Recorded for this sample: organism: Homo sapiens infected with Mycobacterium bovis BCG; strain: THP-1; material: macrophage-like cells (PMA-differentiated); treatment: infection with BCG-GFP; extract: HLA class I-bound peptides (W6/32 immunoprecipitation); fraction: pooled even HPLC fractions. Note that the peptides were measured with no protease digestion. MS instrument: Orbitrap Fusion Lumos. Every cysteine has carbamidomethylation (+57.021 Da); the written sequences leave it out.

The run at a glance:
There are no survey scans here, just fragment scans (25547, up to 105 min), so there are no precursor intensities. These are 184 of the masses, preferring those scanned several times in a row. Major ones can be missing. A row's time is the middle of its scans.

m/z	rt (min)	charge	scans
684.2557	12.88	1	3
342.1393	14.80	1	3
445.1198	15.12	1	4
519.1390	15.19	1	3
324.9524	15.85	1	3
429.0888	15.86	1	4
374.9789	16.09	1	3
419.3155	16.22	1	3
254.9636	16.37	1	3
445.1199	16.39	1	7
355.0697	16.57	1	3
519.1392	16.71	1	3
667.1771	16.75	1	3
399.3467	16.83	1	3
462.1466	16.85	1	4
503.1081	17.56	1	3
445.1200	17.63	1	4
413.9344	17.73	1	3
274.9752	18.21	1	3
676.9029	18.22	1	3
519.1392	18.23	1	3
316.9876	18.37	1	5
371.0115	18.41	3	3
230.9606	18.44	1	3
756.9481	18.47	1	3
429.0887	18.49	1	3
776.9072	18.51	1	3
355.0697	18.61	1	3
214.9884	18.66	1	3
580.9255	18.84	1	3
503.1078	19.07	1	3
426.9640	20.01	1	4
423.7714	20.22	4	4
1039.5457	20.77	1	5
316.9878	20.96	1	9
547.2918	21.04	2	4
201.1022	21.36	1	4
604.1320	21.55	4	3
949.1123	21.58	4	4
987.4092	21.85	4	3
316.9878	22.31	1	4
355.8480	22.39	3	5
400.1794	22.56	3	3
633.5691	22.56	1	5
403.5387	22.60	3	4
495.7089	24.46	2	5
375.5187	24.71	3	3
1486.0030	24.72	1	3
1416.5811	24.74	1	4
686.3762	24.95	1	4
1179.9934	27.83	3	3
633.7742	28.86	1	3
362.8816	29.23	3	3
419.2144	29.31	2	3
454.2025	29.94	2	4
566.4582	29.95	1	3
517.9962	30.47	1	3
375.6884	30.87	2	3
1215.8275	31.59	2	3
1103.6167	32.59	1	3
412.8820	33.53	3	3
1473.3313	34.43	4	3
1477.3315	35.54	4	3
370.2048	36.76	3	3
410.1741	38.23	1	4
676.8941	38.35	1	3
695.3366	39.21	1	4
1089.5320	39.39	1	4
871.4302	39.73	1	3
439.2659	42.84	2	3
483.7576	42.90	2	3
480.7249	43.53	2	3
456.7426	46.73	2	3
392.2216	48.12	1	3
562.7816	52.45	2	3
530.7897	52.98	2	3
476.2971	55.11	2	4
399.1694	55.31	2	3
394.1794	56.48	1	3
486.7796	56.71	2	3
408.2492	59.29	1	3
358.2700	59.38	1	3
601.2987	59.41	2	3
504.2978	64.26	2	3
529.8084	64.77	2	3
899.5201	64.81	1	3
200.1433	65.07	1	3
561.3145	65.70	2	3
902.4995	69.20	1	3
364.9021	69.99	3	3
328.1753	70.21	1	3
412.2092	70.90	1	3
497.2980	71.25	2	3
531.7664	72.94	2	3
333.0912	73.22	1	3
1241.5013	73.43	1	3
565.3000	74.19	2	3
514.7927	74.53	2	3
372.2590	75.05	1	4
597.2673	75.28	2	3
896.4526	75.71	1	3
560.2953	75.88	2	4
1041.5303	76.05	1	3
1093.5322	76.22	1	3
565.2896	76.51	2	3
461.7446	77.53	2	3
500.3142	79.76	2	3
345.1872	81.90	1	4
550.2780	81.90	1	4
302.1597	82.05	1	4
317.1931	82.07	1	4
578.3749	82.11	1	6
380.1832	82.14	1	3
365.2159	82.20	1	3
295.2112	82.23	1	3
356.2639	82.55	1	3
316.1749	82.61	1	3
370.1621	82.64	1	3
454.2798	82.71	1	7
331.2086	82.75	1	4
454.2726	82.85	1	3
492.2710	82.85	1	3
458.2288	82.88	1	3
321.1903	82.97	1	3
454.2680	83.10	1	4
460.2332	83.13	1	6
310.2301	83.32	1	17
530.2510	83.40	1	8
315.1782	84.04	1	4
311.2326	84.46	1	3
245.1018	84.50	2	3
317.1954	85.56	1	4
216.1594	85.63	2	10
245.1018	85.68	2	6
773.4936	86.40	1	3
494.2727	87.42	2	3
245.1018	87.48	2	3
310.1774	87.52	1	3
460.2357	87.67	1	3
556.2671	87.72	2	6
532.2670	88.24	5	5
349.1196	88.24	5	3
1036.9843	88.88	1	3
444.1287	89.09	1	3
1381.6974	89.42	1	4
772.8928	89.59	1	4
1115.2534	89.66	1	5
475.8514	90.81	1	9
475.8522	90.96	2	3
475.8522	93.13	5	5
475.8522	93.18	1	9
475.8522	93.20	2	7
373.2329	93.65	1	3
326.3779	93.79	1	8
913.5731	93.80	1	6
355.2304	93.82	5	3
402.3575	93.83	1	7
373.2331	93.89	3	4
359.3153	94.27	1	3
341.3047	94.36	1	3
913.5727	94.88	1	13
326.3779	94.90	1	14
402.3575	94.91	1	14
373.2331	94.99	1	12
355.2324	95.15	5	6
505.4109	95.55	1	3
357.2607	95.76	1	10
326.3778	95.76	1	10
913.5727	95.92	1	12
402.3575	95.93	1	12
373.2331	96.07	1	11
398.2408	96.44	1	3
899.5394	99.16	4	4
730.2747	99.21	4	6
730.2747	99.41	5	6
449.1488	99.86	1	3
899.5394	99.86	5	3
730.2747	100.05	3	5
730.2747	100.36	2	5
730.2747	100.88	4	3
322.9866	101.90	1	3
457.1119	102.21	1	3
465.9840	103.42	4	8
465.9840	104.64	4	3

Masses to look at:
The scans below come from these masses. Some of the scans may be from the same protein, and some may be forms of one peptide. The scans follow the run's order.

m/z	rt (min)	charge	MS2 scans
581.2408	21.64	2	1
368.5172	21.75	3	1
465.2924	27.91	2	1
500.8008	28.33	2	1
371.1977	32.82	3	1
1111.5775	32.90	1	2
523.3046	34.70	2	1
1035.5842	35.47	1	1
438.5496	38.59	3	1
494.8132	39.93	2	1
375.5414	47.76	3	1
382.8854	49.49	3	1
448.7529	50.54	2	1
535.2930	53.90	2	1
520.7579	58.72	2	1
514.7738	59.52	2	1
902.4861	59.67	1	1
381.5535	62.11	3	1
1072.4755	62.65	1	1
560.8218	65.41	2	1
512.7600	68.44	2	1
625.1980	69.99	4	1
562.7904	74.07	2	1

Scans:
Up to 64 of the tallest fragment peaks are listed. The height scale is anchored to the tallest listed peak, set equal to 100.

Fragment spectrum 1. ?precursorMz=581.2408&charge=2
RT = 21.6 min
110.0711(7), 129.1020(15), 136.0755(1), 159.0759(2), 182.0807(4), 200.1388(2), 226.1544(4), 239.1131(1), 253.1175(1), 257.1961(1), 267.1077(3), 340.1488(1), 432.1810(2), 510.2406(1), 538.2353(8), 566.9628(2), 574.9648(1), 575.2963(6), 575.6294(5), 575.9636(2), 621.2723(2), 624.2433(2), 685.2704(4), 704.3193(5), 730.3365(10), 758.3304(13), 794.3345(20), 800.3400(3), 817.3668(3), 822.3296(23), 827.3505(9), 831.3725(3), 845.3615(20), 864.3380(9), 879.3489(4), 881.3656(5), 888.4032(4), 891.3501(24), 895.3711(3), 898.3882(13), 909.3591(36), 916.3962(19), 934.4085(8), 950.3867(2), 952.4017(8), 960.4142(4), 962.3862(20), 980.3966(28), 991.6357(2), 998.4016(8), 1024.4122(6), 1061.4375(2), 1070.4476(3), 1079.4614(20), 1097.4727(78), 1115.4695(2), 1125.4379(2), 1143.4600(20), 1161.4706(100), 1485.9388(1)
Peak assignments: prec = 1161.47, b7 = 909.36, b8 = 980.40, b7-H2O = 891.35, b6 = 822.33, b8-H2O = 962.39, a6 = 794.33, b7-CH4SO = 845.36, b8-CH4SO = 916.40, b6-CH4SO = 758.33, b4 = 538.24, a8 = 952.40, H immonium = 110.07, y8 = 1024.41, a7 = 881.37, y1 = 182.08, b5 = 685.27, y8-CH4SO = 960.41, y7 = 895.37, b2 = 267.11, y7-CH4SO = 831.37, y5 = 624.24, b5-CH4SO = 621.27, y2 = 253.12, a4 = 510.24, Y immonium = 136.08, a2 = 239.11, y3 = 340.15
Putative peptide: HERDM(+15.99)HSAY, 99%

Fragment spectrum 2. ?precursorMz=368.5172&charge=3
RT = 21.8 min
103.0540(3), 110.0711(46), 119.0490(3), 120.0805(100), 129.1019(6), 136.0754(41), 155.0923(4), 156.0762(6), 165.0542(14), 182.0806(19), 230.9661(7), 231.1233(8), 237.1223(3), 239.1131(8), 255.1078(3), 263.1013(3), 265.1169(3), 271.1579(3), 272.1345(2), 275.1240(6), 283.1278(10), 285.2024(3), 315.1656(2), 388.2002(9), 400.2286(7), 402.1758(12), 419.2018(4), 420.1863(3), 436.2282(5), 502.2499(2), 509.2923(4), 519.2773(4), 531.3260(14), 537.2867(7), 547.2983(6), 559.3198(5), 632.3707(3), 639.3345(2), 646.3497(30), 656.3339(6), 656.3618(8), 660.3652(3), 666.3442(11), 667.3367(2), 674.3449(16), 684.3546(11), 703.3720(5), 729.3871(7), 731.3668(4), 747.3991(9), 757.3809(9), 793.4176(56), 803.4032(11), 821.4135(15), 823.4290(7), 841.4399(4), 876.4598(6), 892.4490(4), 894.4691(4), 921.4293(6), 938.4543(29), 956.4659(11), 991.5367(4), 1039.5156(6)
Peak assignments: F immonium = 120.08, a6 = 793.42, H immonium = 110.07, Y immonium = 136.08, y7-H2O = 938.45, y1 = 182.08, b6 = 821.41, b3-NH3 = 402.18, b6-H2O = 803.40, b5 = 684.35, b5-H2O = 666.34, y7 = 956.47, y2 = 283.13, a5 = 656.36, int(HT) = 239.11, int(DRKH) = 537.29, y6-H2O = 823.43, int(DRK) = 400.23, int(HH) = 275.12, b4 = 547.30, int(RKHH) = 559.32, b3 = 419.20, y6 = 841.44, b2 = 263.10, y3 = 420.19, int(RK) = 285.20, y2-H2O = 265.12, int(DR) = 272.13
Putative peptide: FDRKHHTY, 99%

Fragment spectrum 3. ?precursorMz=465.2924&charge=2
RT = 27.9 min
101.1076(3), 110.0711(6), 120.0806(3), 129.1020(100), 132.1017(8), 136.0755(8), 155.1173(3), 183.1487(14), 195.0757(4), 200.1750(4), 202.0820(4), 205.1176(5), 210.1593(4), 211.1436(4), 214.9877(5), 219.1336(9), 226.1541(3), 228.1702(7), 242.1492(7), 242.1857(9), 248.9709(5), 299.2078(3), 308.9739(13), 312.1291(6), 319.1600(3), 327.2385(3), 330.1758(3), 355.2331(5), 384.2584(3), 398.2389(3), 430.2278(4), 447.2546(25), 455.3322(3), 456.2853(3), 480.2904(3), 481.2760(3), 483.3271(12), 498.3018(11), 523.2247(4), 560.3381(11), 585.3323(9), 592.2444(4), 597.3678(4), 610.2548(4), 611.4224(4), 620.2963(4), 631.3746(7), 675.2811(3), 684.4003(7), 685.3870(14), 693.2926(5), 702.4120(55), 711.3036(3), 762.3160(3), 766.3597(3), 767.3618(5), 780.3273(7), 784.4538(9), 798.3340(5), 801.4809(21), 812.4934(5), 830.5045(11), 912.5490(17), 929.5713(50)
Peak assignments: y7 = 702.41, prec = 929.57, y4 = 447.25, y8 = 801.48, y7-NH3 = 685.39, b5 = 483.33, y5 = 560.34, y8-NH3 = 784.45, y6 = 631.37, int(VAA) = 242.15, b2 = 228.17, y7-H2O = 684.40, int(VAAI) = 355.23, b8 = 812.49, y2 = 205.12, b2-NH3 = 211.14, b6 = 611.42, y4-NH3 = 430.23, b2-H2O = 210.16, a2 = 200.18, b8-NH3^2 = 398.24, a1 = 101.11, b3 = 299.21, a5 = 455.33, int(AAIK) = 384.26, int(KNS) = 330.18, y3 = 319.16, prec-H2O^2 = 456.29
Putative peptide: KVAAIKNSV, 99%

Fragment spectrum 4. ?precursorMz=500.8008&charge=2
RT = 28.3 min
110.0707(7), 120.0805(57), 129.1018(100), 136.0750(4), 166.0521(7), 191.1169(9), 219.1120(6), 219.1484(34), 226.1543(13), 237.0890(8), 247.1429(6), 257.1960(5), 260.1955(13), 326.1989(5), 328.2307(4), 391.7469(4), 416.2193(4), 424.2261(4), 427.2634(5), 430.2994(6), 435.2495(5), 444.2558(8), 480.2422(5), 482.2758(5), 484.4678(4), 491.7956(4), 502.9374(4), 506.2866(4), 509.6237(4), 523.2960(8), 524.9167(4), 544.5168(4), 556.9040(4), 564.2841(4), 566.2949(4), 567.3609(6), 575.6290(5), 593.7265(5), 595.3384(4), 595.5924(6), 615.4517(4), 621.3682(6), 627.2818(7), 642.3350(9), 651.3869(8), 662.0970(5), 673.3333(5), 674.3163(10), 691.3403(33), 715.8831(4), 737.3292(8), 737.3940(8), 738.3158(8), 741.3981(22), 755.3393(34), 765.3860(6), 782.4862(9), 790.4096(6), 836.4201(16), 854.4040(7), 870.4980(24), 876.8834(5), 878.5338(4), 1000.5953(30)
Peak assignments: F immonium = 120.08, prec = 1000.60, b7 = 741.40, y2 = 260.20, a2 = 191.12, b6 = 642.34, y7 = 782.49, H immonium = 110.07, y5 = 567.36, y4 = 430.30, b2 = 219.11, b8^2 = 435.25, y8^2 = 427.26, int(ASKH) = 424.23, y7^2 = 391.75, prec-H2O^2 = 491.80
Putative peptide: FASKHAVKL, 99%

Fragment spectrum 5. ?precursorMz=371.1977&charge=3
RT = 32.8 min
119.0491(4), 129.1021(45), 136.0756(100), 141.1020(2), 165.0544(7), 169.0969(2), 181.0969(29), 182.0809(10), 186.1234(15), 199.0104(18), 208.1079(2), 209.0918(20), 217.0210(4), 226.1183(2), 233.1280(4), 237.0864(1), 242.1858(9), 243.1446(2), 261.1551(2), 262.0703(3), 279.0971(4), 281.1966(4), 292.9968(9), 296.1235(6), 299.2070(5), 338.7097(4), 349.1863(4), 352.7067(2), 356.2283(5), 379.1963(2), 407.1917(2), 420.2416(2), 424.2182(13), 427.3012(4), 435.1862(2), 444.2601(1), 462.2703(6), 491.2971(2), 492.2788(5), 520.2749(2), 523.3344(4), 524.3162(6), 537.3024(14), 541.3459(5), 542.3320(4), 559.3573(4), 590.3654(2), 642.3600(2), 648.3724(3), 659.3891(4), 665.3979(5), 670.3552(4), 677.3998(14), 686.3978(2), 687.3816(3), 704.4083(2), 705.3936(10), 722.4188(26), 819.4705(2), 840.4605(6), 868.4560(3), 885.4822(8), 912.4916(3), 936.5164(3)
Peak assignments: Y immonium = 136.08, y6 = 722.42, b2-H2O = 209.09, int(GK) = 186.12, y4 = 537.30, y3 = 424.22, y6-NH3 = 705.39, y1 = 182.08, int(KI) = 242.19, y7 = 885.48, y2 = 296.12, int(YGKI) = 462.27, y5 = 665.40, int(GKI) = 299.21, int(IKN) = 356.23, int(YGK) = 349.19, int(GKIK) = 427.30, b6-H2O = 670.36, y2-NH3 = 279.10, b8-H2O = 912.49, y5-NH3 = 648.37, y7-NH3 = 868.46, y3-NH3 = 407.19, y4-NH3 = 520.27, int(KN) = 243.14
Putative peptide: EPYGKIKNY, 99%

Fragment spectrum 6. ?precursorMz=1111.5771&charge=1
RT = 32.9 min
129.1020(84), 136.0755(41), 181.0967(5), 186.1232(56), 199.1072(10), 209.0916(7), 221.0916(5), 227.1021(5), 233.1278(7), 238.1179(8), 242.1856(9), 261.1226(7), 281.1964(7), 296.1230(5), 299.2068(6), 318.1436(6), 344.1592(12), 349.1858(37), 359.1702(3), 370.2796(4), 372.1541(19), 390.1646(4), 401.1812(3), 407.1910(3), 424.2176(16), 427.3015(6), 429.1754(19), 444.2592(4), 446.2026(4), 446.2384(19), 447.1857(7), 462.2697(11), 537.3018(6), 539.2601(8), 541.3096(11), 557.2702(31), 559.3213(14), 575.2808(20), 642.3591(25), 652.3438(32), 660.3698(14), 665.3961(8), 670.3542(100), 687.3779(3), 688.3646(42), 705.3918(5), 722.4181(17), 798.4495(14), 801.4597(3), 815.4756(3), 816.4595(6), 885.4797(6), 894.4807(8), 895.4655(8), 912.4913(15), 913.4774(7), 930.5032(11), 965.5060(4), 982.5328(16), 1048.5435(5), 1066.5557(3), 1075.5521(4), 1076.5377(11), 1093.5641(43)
Same neutral mass as scan 5, in a different charge state and at about the same time. The peaks in common include scan 5's y2, y3, y4, y5, y6 and y7.
Peak assignments: b6-H2O = 670.35, int(GK) = 186.12, prec-H2O = 1093.56, b6 = 688.36, Y immonium = 136.08, int(YGK) = 349.19, b5-H2O = 557.27, b5 = 575.28, b4-H2O = 429.18, int(PYGK) = 446.24, y6 = 722.42, y8 = 982.53, y3 = 424.22, b8-H2O = 912.49, b7-H2O = 798.45, int(PYGKI) = 559.32, a6 = 660.37, b8 = 930.50, int(YGKI) = 462.27, a2 = 199.11, int(KI) = 242.19, y5 = 665.40, b8-NH3 = 913.48, b4 = 447.19, int(PY-CO) = 233.13, int(PY) = 261.12, y7 = 885.48, int(GKI) = 299.21, int(PYG) = 318.14, int(GKIK) = 427.30, y4 = 537.30, b7 = 816.46, b2 = 227.10, y6-NH3 = 705.39, y2 = 296.12, int(YG) = 221.09, y8-NH3 = 965.51, int(KIK) = 370.28, b3 = 390.16
Putative peptide: EPYGKIKNY, 99%

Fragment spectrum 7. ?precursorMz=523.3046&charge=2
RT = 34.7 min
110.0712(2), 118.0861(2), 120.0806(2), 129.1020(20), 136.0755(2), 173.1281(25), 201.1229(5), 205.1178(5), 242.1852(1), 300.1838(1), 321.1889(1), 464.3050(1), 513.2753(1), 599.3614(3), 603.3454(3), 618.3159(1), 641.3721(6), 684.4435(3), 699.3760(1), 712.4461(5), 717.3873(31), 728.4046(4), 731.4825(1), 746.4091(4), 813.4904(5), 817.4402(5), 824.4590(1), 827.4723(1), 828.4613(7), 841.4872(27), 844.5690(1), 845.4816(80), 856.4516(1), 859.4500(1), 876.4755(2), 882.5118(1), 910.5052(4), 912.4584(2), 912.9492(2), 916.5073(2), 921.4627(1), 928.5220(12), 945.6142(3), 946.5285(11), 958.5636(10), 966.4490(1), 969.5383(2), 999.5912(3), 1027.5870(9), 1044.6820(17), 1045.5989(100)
Peak assignments: prec = 1045.60, y7 = 845.48, y6 = 717.39, b7 = 841.49, a2 = 173.13, b8 = 928.52, y8 = 958.56, y7-NH3 = 828.46, y2 = 205.12, b6 = 712.45, b2 = 201.12, a7 = 813.49, b8-H2O = 910.51, b5 = 599.36, y5 = 603.35, y1 = 118.09, y7-H2O = 827.47, b5^2 = 300.18, y6-H2O = 699.38, b7-NH3 = 824.46, int(LK) = 242.19, int(NRIE) = 513.28
Putative peptide: SLKNRIESV, 99%

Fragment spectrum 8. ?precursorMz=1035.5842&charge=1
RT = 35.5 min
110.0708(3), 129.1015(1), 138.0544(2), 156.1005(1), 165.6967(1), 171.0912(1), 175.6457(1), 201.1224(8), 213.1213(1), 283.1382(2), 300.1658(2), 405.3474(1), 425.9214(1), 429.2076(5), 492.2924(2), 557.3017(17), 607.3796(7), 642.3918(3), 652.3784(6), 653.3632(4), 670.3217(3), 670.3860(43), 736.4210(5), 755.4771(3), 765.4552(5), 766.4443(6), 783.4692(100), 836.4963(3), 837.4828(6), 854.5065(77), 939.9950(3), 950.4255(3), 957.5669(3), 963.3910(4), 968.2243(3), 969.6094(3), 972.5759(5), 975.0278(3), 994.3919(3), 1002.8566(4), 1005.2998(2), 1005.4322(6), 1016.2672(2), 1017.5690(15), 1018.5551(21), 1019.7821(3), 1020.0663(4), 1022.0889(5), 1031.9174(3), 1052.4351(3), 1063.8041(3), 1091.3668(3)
Peak assignments: b7 = 783.47, b8 = 854.51, b6 = 670.39, prec-NH3 = 1018.56, b5 = 557.30, prec-H2O = 1017.57, y5 = 607.38, b6-H2O = 652.38, b8-NH3 = 837.48, b7-NH3 = 766.44, y6 = 736.42, b4 = 429.21, b7-H2O = 765.46, b6-NH3 = 653.36, b8-H2O = 836.50, a6 = 642.39, a7 = 755.48, b3 = 300.17
Putative peptide: NGKEKLIAY, 99%

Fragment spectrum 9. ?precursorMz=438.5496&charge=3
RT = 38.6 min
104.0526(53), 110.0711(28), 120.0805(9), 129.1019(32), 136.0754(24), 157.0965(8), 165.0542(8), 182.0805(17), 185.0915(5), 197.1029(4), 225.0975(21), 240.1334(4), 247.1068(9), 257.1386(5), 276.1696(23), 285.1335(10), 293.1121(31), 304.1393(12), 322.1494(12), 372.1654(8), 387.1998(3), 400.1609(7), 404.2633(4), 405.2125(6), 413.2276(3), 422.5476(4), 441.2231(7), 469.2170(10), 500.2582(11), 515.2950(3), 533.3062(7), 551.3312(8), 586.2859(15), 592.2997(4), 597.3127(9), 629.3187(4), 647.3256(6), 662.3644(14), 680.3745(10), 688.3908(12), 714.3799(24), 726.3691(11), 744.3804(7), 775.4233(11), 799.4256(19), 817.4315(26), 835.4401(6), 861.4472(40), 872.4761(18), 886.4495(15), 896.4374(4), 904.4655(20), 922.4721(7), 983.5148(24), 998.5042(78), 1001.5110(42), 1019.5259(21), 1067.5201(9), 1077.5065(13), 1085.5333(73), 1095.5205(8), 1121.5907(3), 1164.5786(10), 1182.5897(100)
Peak assignments: y9 = 1182.59, y7 = 998.50, y8 = 1085.53, M immonium = 104.05, y6 = 861.45, y2-H2O = 293.11, H immonium = 110.07, Y immonium = 136.08, y5 = 714.38, int(FK) = 276.17, int(SH) = 225.10, y1 = 182.08, y4 = 586.29, int(PSH-H2O) = 304.14, int(PSH) = 322.15, int(SHFK) = 500.26, int(PSHF) = 469.22, y9-H2O = 1164.58, y4-NH3^2 = 285.13, int(PSHFK) = 597.31, F immonium = 120.08, y8-H2O = 1067.52, int(PS-CO) = 157.10, int(SHF) = 372.17, int(FKFK) = 551.33, int(PSHFKF) = 744.38, int(KFKE) = 533.31, int(FKE) = 405.21, int(PS) = 185.09, int(KFK) = 404.26, int(SH-CO) = 197.10, int(HFK) = 413.23, int(FKE-H2O) = 387.20
Putative peptide: MPSHFKFKEY, 99%

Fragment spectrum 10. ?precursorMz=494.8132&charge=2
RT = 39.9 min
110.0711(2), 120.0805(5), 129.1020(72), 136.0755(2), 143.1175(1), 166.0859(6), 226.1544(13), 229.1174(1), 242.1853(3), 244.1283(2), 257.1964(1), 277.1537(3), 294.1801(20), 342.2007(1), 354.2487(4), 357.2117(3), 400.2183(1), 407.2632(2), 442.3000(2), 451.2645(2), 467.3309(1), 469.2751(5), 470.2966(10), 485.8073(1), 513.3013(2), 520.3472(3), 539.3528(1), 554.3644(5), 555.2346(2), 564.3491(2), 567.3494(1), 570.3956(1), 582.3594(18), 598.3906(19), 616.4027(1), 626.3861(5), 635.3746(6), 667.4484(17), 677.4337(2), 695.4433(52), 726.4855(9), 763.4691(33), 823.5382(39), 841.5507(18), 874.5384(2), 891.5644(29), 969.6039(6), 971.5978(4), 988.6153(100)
Peak assignments: prec = 988.62, b6 = 695.44, b7 = 823.54, y6 = 763.47, y7 = 891.56, y2 = 294.18, b5 = 582.36, a6 = 667.45, b2 = 226.15, int(KDII) = 470.30, y5 = 635.37, y1 = 166.09, b4 = 469.28, F immonium = 120.08, a5 = 554.36, b3 = 354.25, int(IK) = 242.19, int(KDI) = 357.21, y2-NH3 = 277.15, y4 = 520.35, y3 = 407.26, int(KD) = 244.13, y7-NH3 = 874.54, b4-H2O = 451.26, b6-H2O = 677.43, b5-H2O = 564.35, int(KK) = 257.20, int(DII) = 342.20, prec-H2O^2 = 485.81, int(DI) = 229.12
Putative peptide: PKKDIIKF, 99%

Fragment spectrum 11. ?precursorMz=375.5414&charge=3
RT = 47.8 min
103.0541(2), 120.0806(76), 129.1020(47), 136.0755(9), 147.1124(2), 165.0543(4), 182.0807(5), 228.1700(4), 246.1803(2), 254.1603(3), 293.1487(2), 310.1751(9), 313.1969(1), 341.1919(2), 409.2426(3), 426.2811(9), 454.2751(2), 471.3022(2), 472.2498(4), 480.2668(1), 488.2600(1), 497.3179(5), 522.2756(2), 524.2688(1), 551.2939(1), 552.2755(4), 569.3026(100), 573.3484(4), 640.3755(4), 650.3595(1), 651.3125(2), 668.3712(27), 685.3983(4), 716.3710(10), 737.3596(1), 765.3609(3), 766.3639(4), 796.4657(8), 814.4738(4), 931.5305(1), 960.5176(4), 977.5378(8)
Peak assignments: int(PRSID) = 569.30, F immonium = 120.08, int(PRSIDV) = 668.37, b6 = 716.37, Y immonium = 136.08, y2 = 310.18, y8 = 977.54, y1 = 182.08, y8-NH3 = 960.52, int(RSID) = 472.25, y3 = 409.24, y2-NH3 = 293.15, int(PRS) = 341.19, int(PRSI) = 454.28, y4 = 524.27, y8-H2O^2 = 480.27, b4 = 488.26
Putative peptide: FPRSIDVKY, 99%

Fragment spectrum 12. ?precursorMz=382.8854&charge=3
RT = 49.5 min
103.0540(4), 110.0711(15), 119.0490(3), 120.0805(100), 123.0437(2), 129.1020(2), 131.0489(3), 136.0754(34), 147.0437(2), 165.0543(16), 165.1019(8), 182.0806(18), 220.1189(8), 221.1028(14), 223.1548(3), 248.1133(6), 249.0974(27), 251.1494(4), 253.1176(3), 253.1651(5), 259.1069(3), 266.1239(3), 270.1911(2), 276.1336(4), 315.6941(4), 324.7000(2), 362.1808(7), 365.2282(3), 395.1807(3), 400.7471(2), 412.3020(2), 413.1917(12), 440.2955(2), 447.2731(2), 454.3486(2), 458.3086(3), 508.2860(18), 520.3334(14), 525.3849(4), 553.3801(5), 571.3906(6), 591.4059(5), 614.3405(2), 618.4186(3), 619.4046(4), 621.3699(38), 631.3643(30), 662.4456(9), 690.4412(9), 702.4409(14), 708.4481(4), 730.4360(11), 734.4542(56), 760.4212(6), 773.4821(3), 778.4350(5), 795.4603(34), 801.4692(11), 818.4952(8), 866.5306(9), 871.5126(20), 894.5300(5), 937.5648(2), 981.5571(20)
Peak assignments: F immonium = 120.08, y6 = 734.45, y5 = 621.37, b6 = 795.46, Y immonium = 136.08, y7 = 871.51, y1 = 182.08, y4 = 508.29, H immonium = 110.07, int(HLLR) = 520.33, b3 = 413.19, a7 = 866.53, b7 = 894.53, b6-NH3 = 778.44, b2 = 276.13, int(HL) = 251.15, y2 = 253.12, int(HL-CO) = 223.15, b2-NH3 = 259.11, b3-H2O = 395.18, int(QH) = 266.12, int(LR) = 270.19, int(LRVA) = 440.30
Putative peptide: FQHLLRVAY, 99%

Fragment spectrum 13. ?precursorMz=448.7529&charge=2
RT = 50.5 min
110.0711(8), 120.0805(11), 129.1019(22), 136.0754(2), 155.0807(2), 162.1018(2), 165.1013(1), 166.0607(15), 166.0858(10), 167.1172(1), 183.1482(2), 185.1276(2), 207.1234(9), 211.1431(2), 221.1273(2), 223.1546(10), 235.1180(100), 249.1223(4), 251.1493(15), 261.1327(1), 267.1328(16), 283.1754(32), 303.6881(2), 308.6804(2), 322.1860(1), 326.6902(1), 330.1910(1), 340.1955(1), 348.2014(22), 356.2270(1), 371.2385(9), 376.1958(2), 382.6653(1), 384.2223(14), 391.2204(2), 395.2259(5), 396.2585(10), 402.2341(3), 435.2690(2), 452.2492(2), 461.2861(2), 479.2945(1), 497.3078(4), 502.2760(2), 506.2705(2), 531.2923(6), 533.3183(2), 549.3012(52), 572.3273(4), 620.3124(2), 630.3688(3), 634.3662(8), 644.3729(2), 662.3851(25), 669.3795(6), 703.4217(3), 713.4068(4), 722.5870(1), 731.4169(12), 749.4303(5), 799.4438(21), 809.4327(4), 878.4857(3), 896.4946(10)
Peak assignments: b2 = 235.12, y5 = 549.30, int(PGK) = 283.18, y6 = 662.39, b3 = 348.20, y7 = 799.44, y2 = 267.13, int(HL) = 251.15, int(PGKT) = 384.22, b7 = 731.42, F immonium = 120.08, prec = 896.49, int(HL-CO) = 223.15, int(LPGK) = 396.26, y1 = 166.09, a2 = 207.12, H immonium = 110.07, y5-H2O = 531.29, y3 = 395.23, y2-H2O = 249.12, b7-H2O = 713.41, b6 = 630.37, a7 = 703.42, b5 = 502.28, y4 = 452.25, y6-H2O = 644.37, int(LP-CO) = 183.15, int(LP) = 211.14, y7-H2O^2 = 391.22, int(PG) = 155.08, b3-H2O = 330.19
Putative peptide: PHLPGKTF, 99%

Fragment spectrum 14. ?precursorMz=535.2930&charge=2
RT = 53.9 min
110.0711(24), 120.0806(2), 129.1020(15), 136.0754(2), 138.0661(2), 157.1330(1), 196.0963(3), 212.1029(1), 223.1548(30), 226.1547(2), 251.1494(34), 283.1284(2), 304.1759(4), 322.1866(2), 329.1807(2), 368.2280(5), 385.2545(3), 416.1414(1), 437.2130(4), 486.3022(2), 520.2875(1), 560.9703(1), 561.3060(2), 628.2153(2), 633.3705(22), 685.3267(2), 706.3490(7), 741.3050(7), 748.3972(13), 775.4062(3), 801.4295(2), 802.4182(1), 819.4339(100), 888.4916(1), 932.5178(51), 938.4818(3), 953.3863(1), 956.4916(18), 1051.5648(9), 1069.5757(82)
Peak assignments: y7 = 819.43, prec = 1069.58, y8 = 932.52, b2 = 251.15, a2 = 223.15, H immonium = 110.07, y5 = 633.37, y6 = 748.40, y3-NH3 = 368.23, b3-H2O = 304.18, b4 = 437.21, b8 = 938.48, y3 = 385.25, y4 = 486.30, y7-H2O = 801.43, b6 = 685.33, F immonium = 120.08, b3 = 322.19
Putative peptide: HLADFTPRL, 99%

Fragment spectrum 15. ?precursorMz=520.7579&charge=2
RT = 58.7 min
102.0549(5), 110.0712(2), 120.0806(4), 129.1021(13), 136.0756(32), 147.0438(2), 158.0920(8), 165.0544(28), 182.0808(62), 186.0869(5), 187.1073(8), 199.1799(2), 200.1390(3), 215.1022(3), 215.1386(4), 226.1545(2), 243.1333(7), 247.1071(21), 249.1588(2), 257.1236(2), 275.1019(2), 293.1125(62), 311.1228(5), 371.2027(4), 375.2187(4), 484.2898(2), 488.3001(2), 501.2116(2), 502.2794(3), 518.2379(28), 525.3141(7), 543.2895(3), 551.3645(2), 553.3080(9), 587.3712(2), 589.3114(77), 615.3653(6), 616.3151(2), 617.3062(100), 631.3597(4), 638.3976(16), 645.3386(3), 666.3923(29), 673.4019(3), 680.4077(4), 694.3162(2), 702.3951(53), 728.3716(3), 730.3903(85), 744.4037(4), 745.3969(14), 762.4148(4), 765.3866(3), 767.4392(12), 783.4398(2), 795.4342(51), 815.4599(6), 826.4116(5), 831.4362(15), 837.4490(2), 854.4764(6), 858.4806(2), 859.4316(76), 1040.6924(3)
Peak assignments: b5 = 617.31, b6 = 730.39, a5 = 589.31, b7 = 859.43, y1 = 182.08, y2-H2O = 293.11, a6 = 702.40, b7-CH4SO = 795.43, Y immonium = 136.08, b6-CH4SO = 666.39, b4 = 518.24, a7 = 831.44, b5-CH4SO = 553.31, a2 = 187.11, int(IE) = 243.13, y2 = 311.12, y6 = 826.41, E immonium = 102.05, y6-CH4SO = 762.41, b3 = 371.20, int(IE-CO) = 215.14, int(VRM(+15.99)V) = 502.28, b2 = 215.10, b4-NH3 = 501.21
Putative peptide: DVRM(+15.99)VIEY, 99%
Likely interfering peptide: NAAKVFNLY (2+), giving b2 = 186.09, b3 = 257.12, b5 = 484.29, b7 = 745.40, y6 = 783.44, y7 = 854.48, b8 = 858.48

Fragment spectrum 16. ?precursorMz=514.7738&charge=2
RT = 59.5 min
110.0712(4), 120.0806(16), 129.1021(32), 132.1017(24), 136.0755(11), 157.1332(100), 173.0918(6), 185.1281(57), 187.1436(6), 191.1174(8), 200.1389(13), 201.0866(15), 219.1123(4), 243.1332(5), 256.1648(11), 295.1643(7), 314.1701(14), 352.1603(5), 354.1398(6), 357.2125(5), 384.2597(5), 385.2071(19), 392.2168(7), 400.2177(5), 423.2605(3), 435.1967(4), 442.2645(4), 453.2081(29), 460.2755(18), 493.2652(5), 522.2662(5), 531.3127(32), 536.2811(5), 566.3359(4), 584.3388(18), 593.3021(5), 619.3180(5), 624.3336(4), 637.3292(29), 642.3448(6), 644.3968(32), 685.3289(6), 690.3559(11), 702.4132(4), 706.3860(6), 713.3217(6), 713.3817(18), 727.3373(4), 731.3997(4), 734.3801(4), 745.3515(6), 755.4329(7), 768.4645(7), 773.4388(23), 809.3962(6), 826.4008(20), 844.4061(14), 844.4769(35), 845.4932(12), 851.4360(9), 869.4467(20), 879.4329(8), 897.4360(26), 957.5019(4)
Peak assignments: a2 = 157.13, b2 = 185.13, b6 = 637.33, int(VDHT) = 453.21, b8 = 897.44, y1 = 132.10, a8 = 869.45, y7-H2O = 826.40, Y immonium = 136.08, b8-H2O = 879.43, y3 = 392.22, y2 = 295.16, y6 = 745.35, int(DHT) = 354.14, a7 = 706.39, b6-H2O = 619.32, y4 = 493.27, int(VDH) = 352.16, b5 = 536.28, y6-H2O = 727.34, b7 = 734.38, H immonium = 110.07, y8 = 957.50
Putative peptide: ALVDHTPYL, 99%

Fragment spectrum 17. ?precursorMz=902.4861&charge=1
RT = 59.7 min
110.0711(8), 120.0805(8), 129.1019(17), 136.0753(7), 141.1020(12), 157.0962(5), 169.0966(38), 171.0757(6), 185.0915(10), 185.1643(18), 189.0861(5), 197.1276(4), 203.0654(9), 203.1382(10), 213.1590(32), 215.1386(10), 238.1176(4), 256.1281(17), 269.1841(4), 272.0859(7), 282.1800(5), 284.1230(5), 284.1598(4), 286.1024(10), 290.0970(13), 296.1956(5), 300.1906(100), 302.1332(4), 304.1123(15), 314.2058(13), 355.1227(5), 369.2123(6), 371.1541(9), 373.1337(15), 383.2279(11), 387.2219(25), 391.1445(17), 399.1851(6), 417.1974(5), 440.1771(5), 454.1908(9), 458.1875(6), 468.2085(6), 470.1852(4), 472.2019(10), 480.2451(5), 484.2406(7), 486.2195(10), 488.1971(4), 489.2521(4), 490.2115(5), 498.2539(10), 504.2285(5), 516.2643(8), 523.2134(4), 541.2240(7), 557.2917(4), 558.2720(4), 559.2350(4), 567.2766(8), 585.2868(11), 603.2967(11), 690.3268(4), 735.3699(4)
Peak assignments: y3 = 300.19, b2 = 213.16, y4 = 387.22, a2 = 185.16, int(SPA) = 256.13, int(TSDS) = 391.14, int(TSD) = 304.11, int(SDS) = 290.10, b3 = 314.21, b4-H2O = 383.23, b6-H2O = 585.29, b6 = 603.30, y2 = 203.14, b5-H2O = 498.25, int(TSD-H2O) = 286.10, int(DSPA) = 371.15, b5 = 516.26, int(SDS-H2O) = 272.09, y5-H2O = 484.24, y4-H2O = 369.21, y3-H2O = 282.18, int(LTSD) = 417.20, y7 = 690.33, int(SPA-H2O) = 238.12
Putative peptide: VLTSDSPAL, 99%

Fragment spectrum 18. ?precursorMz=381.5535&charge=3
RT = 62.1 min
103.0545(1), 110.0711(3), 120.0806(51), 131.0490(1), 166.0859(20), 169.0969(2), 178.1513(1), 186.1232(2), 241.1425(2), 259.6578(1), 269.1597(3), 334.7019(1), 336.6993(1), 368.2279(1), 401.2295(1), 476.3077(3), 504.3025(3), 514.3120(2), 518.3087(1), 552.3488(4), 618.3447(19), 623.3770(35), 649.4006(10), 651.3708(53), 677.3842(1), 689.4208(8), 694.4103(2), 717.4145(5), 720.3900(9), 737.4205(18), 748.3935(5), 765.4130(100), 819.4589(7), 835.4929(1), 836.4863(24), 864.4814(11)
Peak assignments: b6 = 765.41, b5 = 651.37, F immonium = 120.08, a5 = 623.38, a7 = 836.49, y1 = 166.09, int(PRLHN) = 618.34, a6 = 737.42, b7 = 864.48, b6-NH3 = 748.39, int(PRLHNV) = 717.41, int(PRLH) = 504.30, H immonium = 110.07, b4 = 514.31, b3 = 401.23
Putative peptide: FPRLHNVLF, 99%

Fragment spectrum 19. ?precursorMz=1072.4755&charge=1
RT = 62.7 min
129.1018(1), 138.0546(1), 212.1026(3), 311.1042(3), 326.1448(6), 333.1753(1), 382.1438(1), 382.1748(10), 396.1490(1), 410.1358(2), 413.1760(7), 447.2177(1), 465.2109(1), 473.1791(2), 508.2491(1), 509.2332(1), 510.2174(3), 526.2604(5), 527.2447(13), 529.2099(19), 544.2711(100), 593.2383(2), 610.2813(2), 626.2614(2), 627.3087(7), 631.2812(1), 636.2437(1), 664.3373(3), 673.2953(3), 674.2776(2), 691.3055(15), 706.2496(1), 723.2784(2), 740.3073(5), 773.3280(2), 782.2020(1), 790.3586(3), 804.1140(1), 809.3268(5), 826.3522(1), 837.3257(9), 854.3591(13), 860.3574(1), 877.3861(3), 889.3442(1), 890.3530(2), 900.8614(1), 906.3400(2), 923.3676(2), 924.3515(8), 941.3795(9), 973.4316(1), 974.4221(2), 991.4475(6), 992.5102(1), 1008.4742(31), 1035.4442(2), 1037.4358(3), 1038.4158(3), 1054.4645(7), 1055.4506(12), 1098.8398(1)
Peak assignments: y5 = 544.27, prec-CH4SO = 1008.47, b4 = 529.21, y6 = 691.31, y5-NH3 = 527.24, prec-NH3 = 1055.45, b3 = 382.17, b8 = 941.38, b7-NH3 = 837.33, b8-NH3 = 924.35, y6-CH4SO = 627.31, int(PNNS) = 413.18, prec-H2O = 1054.46, int(PNN) = 326.14, b6 = 740.31, y5-H2O = 526.26, b8-CH4SO = 877.39, y6-H2O = 673.30, int(YM(+15.99)) = 311.10, int(PN) = 212.10, y6-NH3 = 674.28, b5 = 626.26, b8-H2O = 923.37, b6-NH3 = 723.28, int(M(+15.99)PNN) = 473.18, y4 = 447.22, b4-CH4SO = 465.21, int(AYM(+15.99)) = 382.14, y3 = 333.18
Putative peptide: FAYM(+15.99)PNNSL, 99%

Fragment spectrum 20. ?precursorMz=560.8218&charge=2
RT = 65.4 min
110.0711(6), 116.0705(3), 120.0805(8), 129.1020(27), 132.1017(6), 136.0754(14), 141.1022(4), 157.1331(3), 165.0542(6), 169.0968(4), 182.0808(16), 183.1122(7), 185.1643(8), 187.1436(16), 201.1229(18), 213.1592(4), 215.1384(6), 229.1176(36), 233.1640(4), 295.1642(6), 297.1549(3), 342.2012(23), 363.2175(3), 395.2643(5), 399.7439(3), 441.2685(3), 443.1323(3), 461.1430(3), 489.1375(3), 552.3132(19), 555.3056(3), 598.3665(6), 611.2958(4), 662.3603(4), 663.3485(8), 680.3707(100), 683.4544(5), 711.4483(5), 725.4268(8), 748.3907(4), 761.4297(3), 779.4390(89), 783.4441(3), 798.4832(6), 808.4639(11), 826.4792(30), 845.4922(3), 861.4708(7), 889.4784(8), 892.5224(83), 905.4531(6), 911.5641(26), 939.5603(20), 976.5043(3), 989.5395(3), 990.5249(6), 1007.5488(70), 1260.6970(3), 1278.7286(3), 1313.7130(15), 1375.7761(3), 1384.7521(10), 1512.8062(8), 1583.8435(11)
Peak assignments: y5 = 680.37, y6 = 779.44, y7 = 892.52, y8 = 1007.55, b2 = 229.12, b7 = 826.48, a8 = 911.56, b3 = 342.20, b8 = 939.56, y4 = 552.31, a2 = 201.12, int(TL-CO) = 187.14, y1 = 182.08, Y immonium = 136.08, b7-H2O = 808.46, y5-NH3 = 663.35, b6 = 725.43, int(LV-CO) = 185.16, a7 = 798.48, y2 = 295.16, y8-NH3 = 990.52, int(TL) = 215.14, y5-H2O = 662.36, int(LV) = 213.16, b6^2 = 363.22, y8-H2O = 989.54, y6-H2O = 761.43, b4 = 441.27
Putative peptide: LDLVQRTLY, 99%

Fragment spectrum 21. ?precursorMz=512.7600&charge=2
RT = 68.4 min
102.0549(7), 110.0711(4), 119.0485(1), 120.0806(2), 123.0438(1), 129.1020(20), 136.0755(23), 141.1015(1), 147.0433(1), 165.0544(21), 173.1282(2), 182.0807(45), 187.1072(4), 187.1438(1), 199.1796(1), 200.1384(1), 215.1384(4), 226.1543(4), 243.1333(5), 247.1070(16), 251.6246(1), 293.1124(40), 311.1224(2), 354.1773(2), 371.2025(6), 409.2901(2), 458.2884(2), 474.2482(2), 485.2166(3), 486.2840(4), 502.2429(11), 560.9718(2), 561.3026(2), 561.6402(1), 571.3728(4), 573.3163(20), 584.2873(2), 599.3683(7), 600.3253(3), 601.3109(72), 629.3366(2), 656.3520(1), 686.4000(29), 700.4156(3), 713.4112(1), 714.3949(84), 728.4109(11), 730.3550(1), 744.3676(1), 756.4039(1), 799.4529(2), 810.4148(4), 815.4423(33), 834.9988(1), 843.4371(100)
Against scan 15, the neutral mass is about 16.00 Da lighter. The peaks in common include that scan's b3, y1 and y2. Shifted by that mass: that scan's b4 to 502.24, b5 to 601.31, b6 to 714.39, b7 to 843.44, y6 to 810.41.
Peak assignments: b7 = 843.44, b6 = 714.39, b5 = 601.31, y1 = 182.08, y2-H2O = 293.11, a7 = 815.44, a6 = 686.40, Y immonium = 136.08, a5 = 573.32, b4 = 502.24, E immonium = 102.05, b3 = 371.20, int(IE) = 243.13, y6 = 810.41, int(VRMV) = 486.28, a2 = 187.11, int(IE-CO) = 215.14, b4-NH3 = 485.22, y2 = 311.12, a4 = 474.25, b5-NH3 = 584.29, b3-NH3 = 354.18, b4^2 = 251.62
Putative peptide: DVRMVIEY, 99%

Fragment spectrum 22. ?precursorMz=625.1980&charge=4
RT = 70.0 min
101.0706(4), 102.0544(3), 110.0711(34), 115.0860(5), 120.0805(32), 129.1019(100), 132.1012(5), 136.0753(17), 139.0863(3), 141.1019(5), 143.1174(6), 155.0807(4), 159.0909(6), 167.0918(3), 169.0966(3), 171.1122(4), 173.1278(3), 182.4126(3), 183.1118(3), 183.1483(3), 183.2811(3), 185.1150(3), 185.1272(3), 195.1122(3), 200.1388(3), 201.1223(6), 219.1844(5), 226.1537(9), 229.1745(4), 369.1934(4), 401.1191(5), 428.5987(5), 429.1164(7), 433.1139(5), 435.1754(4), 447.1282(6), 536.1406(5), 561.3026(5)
Peak assignments: no assignments
Putative peptide: unknown

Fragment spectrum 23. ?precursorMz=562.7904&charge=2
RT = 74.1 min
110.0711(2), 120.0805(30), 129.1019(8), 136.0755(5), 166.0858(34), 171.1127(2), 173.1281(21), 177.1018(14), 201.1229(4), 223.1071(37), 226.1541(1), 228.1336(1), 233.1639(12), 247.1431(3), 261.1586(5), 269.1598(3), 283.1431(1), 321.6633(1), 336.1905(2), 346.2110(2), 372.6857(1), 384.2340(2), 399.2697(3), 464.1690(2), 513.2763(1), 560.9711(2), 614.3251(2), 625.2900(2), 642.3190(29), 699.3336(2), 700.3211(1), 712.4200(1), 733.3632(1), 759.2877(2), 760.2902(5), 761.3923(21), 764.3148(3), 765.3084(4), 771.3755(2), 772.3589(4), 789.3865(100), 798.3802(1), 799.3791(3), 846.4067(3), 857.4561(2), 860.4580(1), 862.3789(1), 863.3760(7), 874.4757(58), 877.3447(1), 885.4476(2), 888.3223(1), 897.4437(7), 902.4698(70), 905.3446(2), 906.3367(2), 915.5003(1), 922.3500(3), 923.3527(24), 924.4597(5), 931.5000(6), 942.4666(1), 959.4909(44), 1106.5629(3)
Peak assignments: b6 = 789.39, b7 = 902.47, a7 = 874.48, b8 = 959.49, y2 = 223.11, y1 = 166.09, F immonium = 120.08, b5 = 642.32, a6 = 761.39, int(FI-CO) = 233.16, y7 = 897.44, a8 = 931.50, int(FI) = 261.16, b6-NH3 = 772.36, b3 = 384.23, a5 = 614.33, b7-NH3 = 885.45, int(IG) = 171.11, b5-NH3 = 625.29, b6-H2O = 771.38, y3 = 336.19, b5^2 = 321.66, b2 = 228.13, b4 = 513.28, b8-NH3 = 942.47
Putative peptide: NLREEFIGF, 99%

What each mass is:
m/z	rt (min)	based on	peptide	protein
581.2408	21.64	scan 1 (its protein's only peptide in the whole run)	HERDM(+15.99)HSAY	SNRNP70 (rests on one peptide)
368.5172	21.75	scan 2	FDRKHHTY	MAGEF1
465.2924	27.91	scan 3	KVAAIKNSV	STAT4
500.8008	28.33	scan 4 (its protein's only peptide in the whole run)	FASKHAVKL	TSHZ1 (or a close relative) (rests on one peptide)
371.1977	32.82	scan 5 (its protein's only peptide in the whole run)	EPYGKIKNY	MATR3 (rests on one peptide)
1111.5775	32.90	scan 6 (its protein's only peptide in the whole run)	EPYGKIKNY	MATR3 (rests on one peptide)
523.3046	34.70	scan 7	SLKNRIESV	ARHGAP11A
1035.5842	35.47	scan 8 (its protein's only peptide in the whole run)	NGKEKLIAY	MGAT4A (rests on one peptide)
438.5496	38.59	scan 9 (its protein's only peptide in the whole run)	MPSHFKFKEY	PIP4K2A (rests on one peptide)
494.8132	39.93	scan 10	PKKDIIKF	FKBP3
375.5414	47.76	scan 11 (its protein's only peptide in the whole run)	FPRSIDVKY	TMEM106B (rests on one peptide)
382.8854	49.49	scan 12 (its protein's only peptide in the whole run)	FQHLLRVAY	RIN1 (rests on one peptide)
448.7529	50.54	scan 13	PHLPGKTF	VCPIP1
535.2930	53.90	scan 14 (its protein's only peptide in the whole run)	HLADFTPRL	DNAJC13 (rests on one peptide)
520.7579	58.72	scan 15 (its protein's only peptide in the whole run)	DVRM(+15.99)VIEY	HEXB (rests on one peptide)
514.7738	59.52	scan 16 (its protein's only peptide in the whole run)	ALVDHTPYL	VCAN (rests on one peptide)
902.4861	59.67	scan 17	VLTSDSPAL	GPNMB
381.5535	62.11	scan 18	FPRLHNVLF	URB2
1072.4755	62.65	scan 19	FAYM(+15.99)PNNSL	TMEM214
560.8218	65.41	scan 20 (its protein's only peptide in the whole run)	LDLVQRTLY	ZNF606 (rests on one peptide)
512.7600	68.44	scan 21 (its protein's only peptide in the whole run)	DVRMVIEY	HEXB (rests on one peptide)
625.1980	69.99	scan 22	unknown	-
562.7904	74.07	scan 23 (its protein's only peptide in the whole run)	NLREEFIGF	THAP12 (rests on one peptide)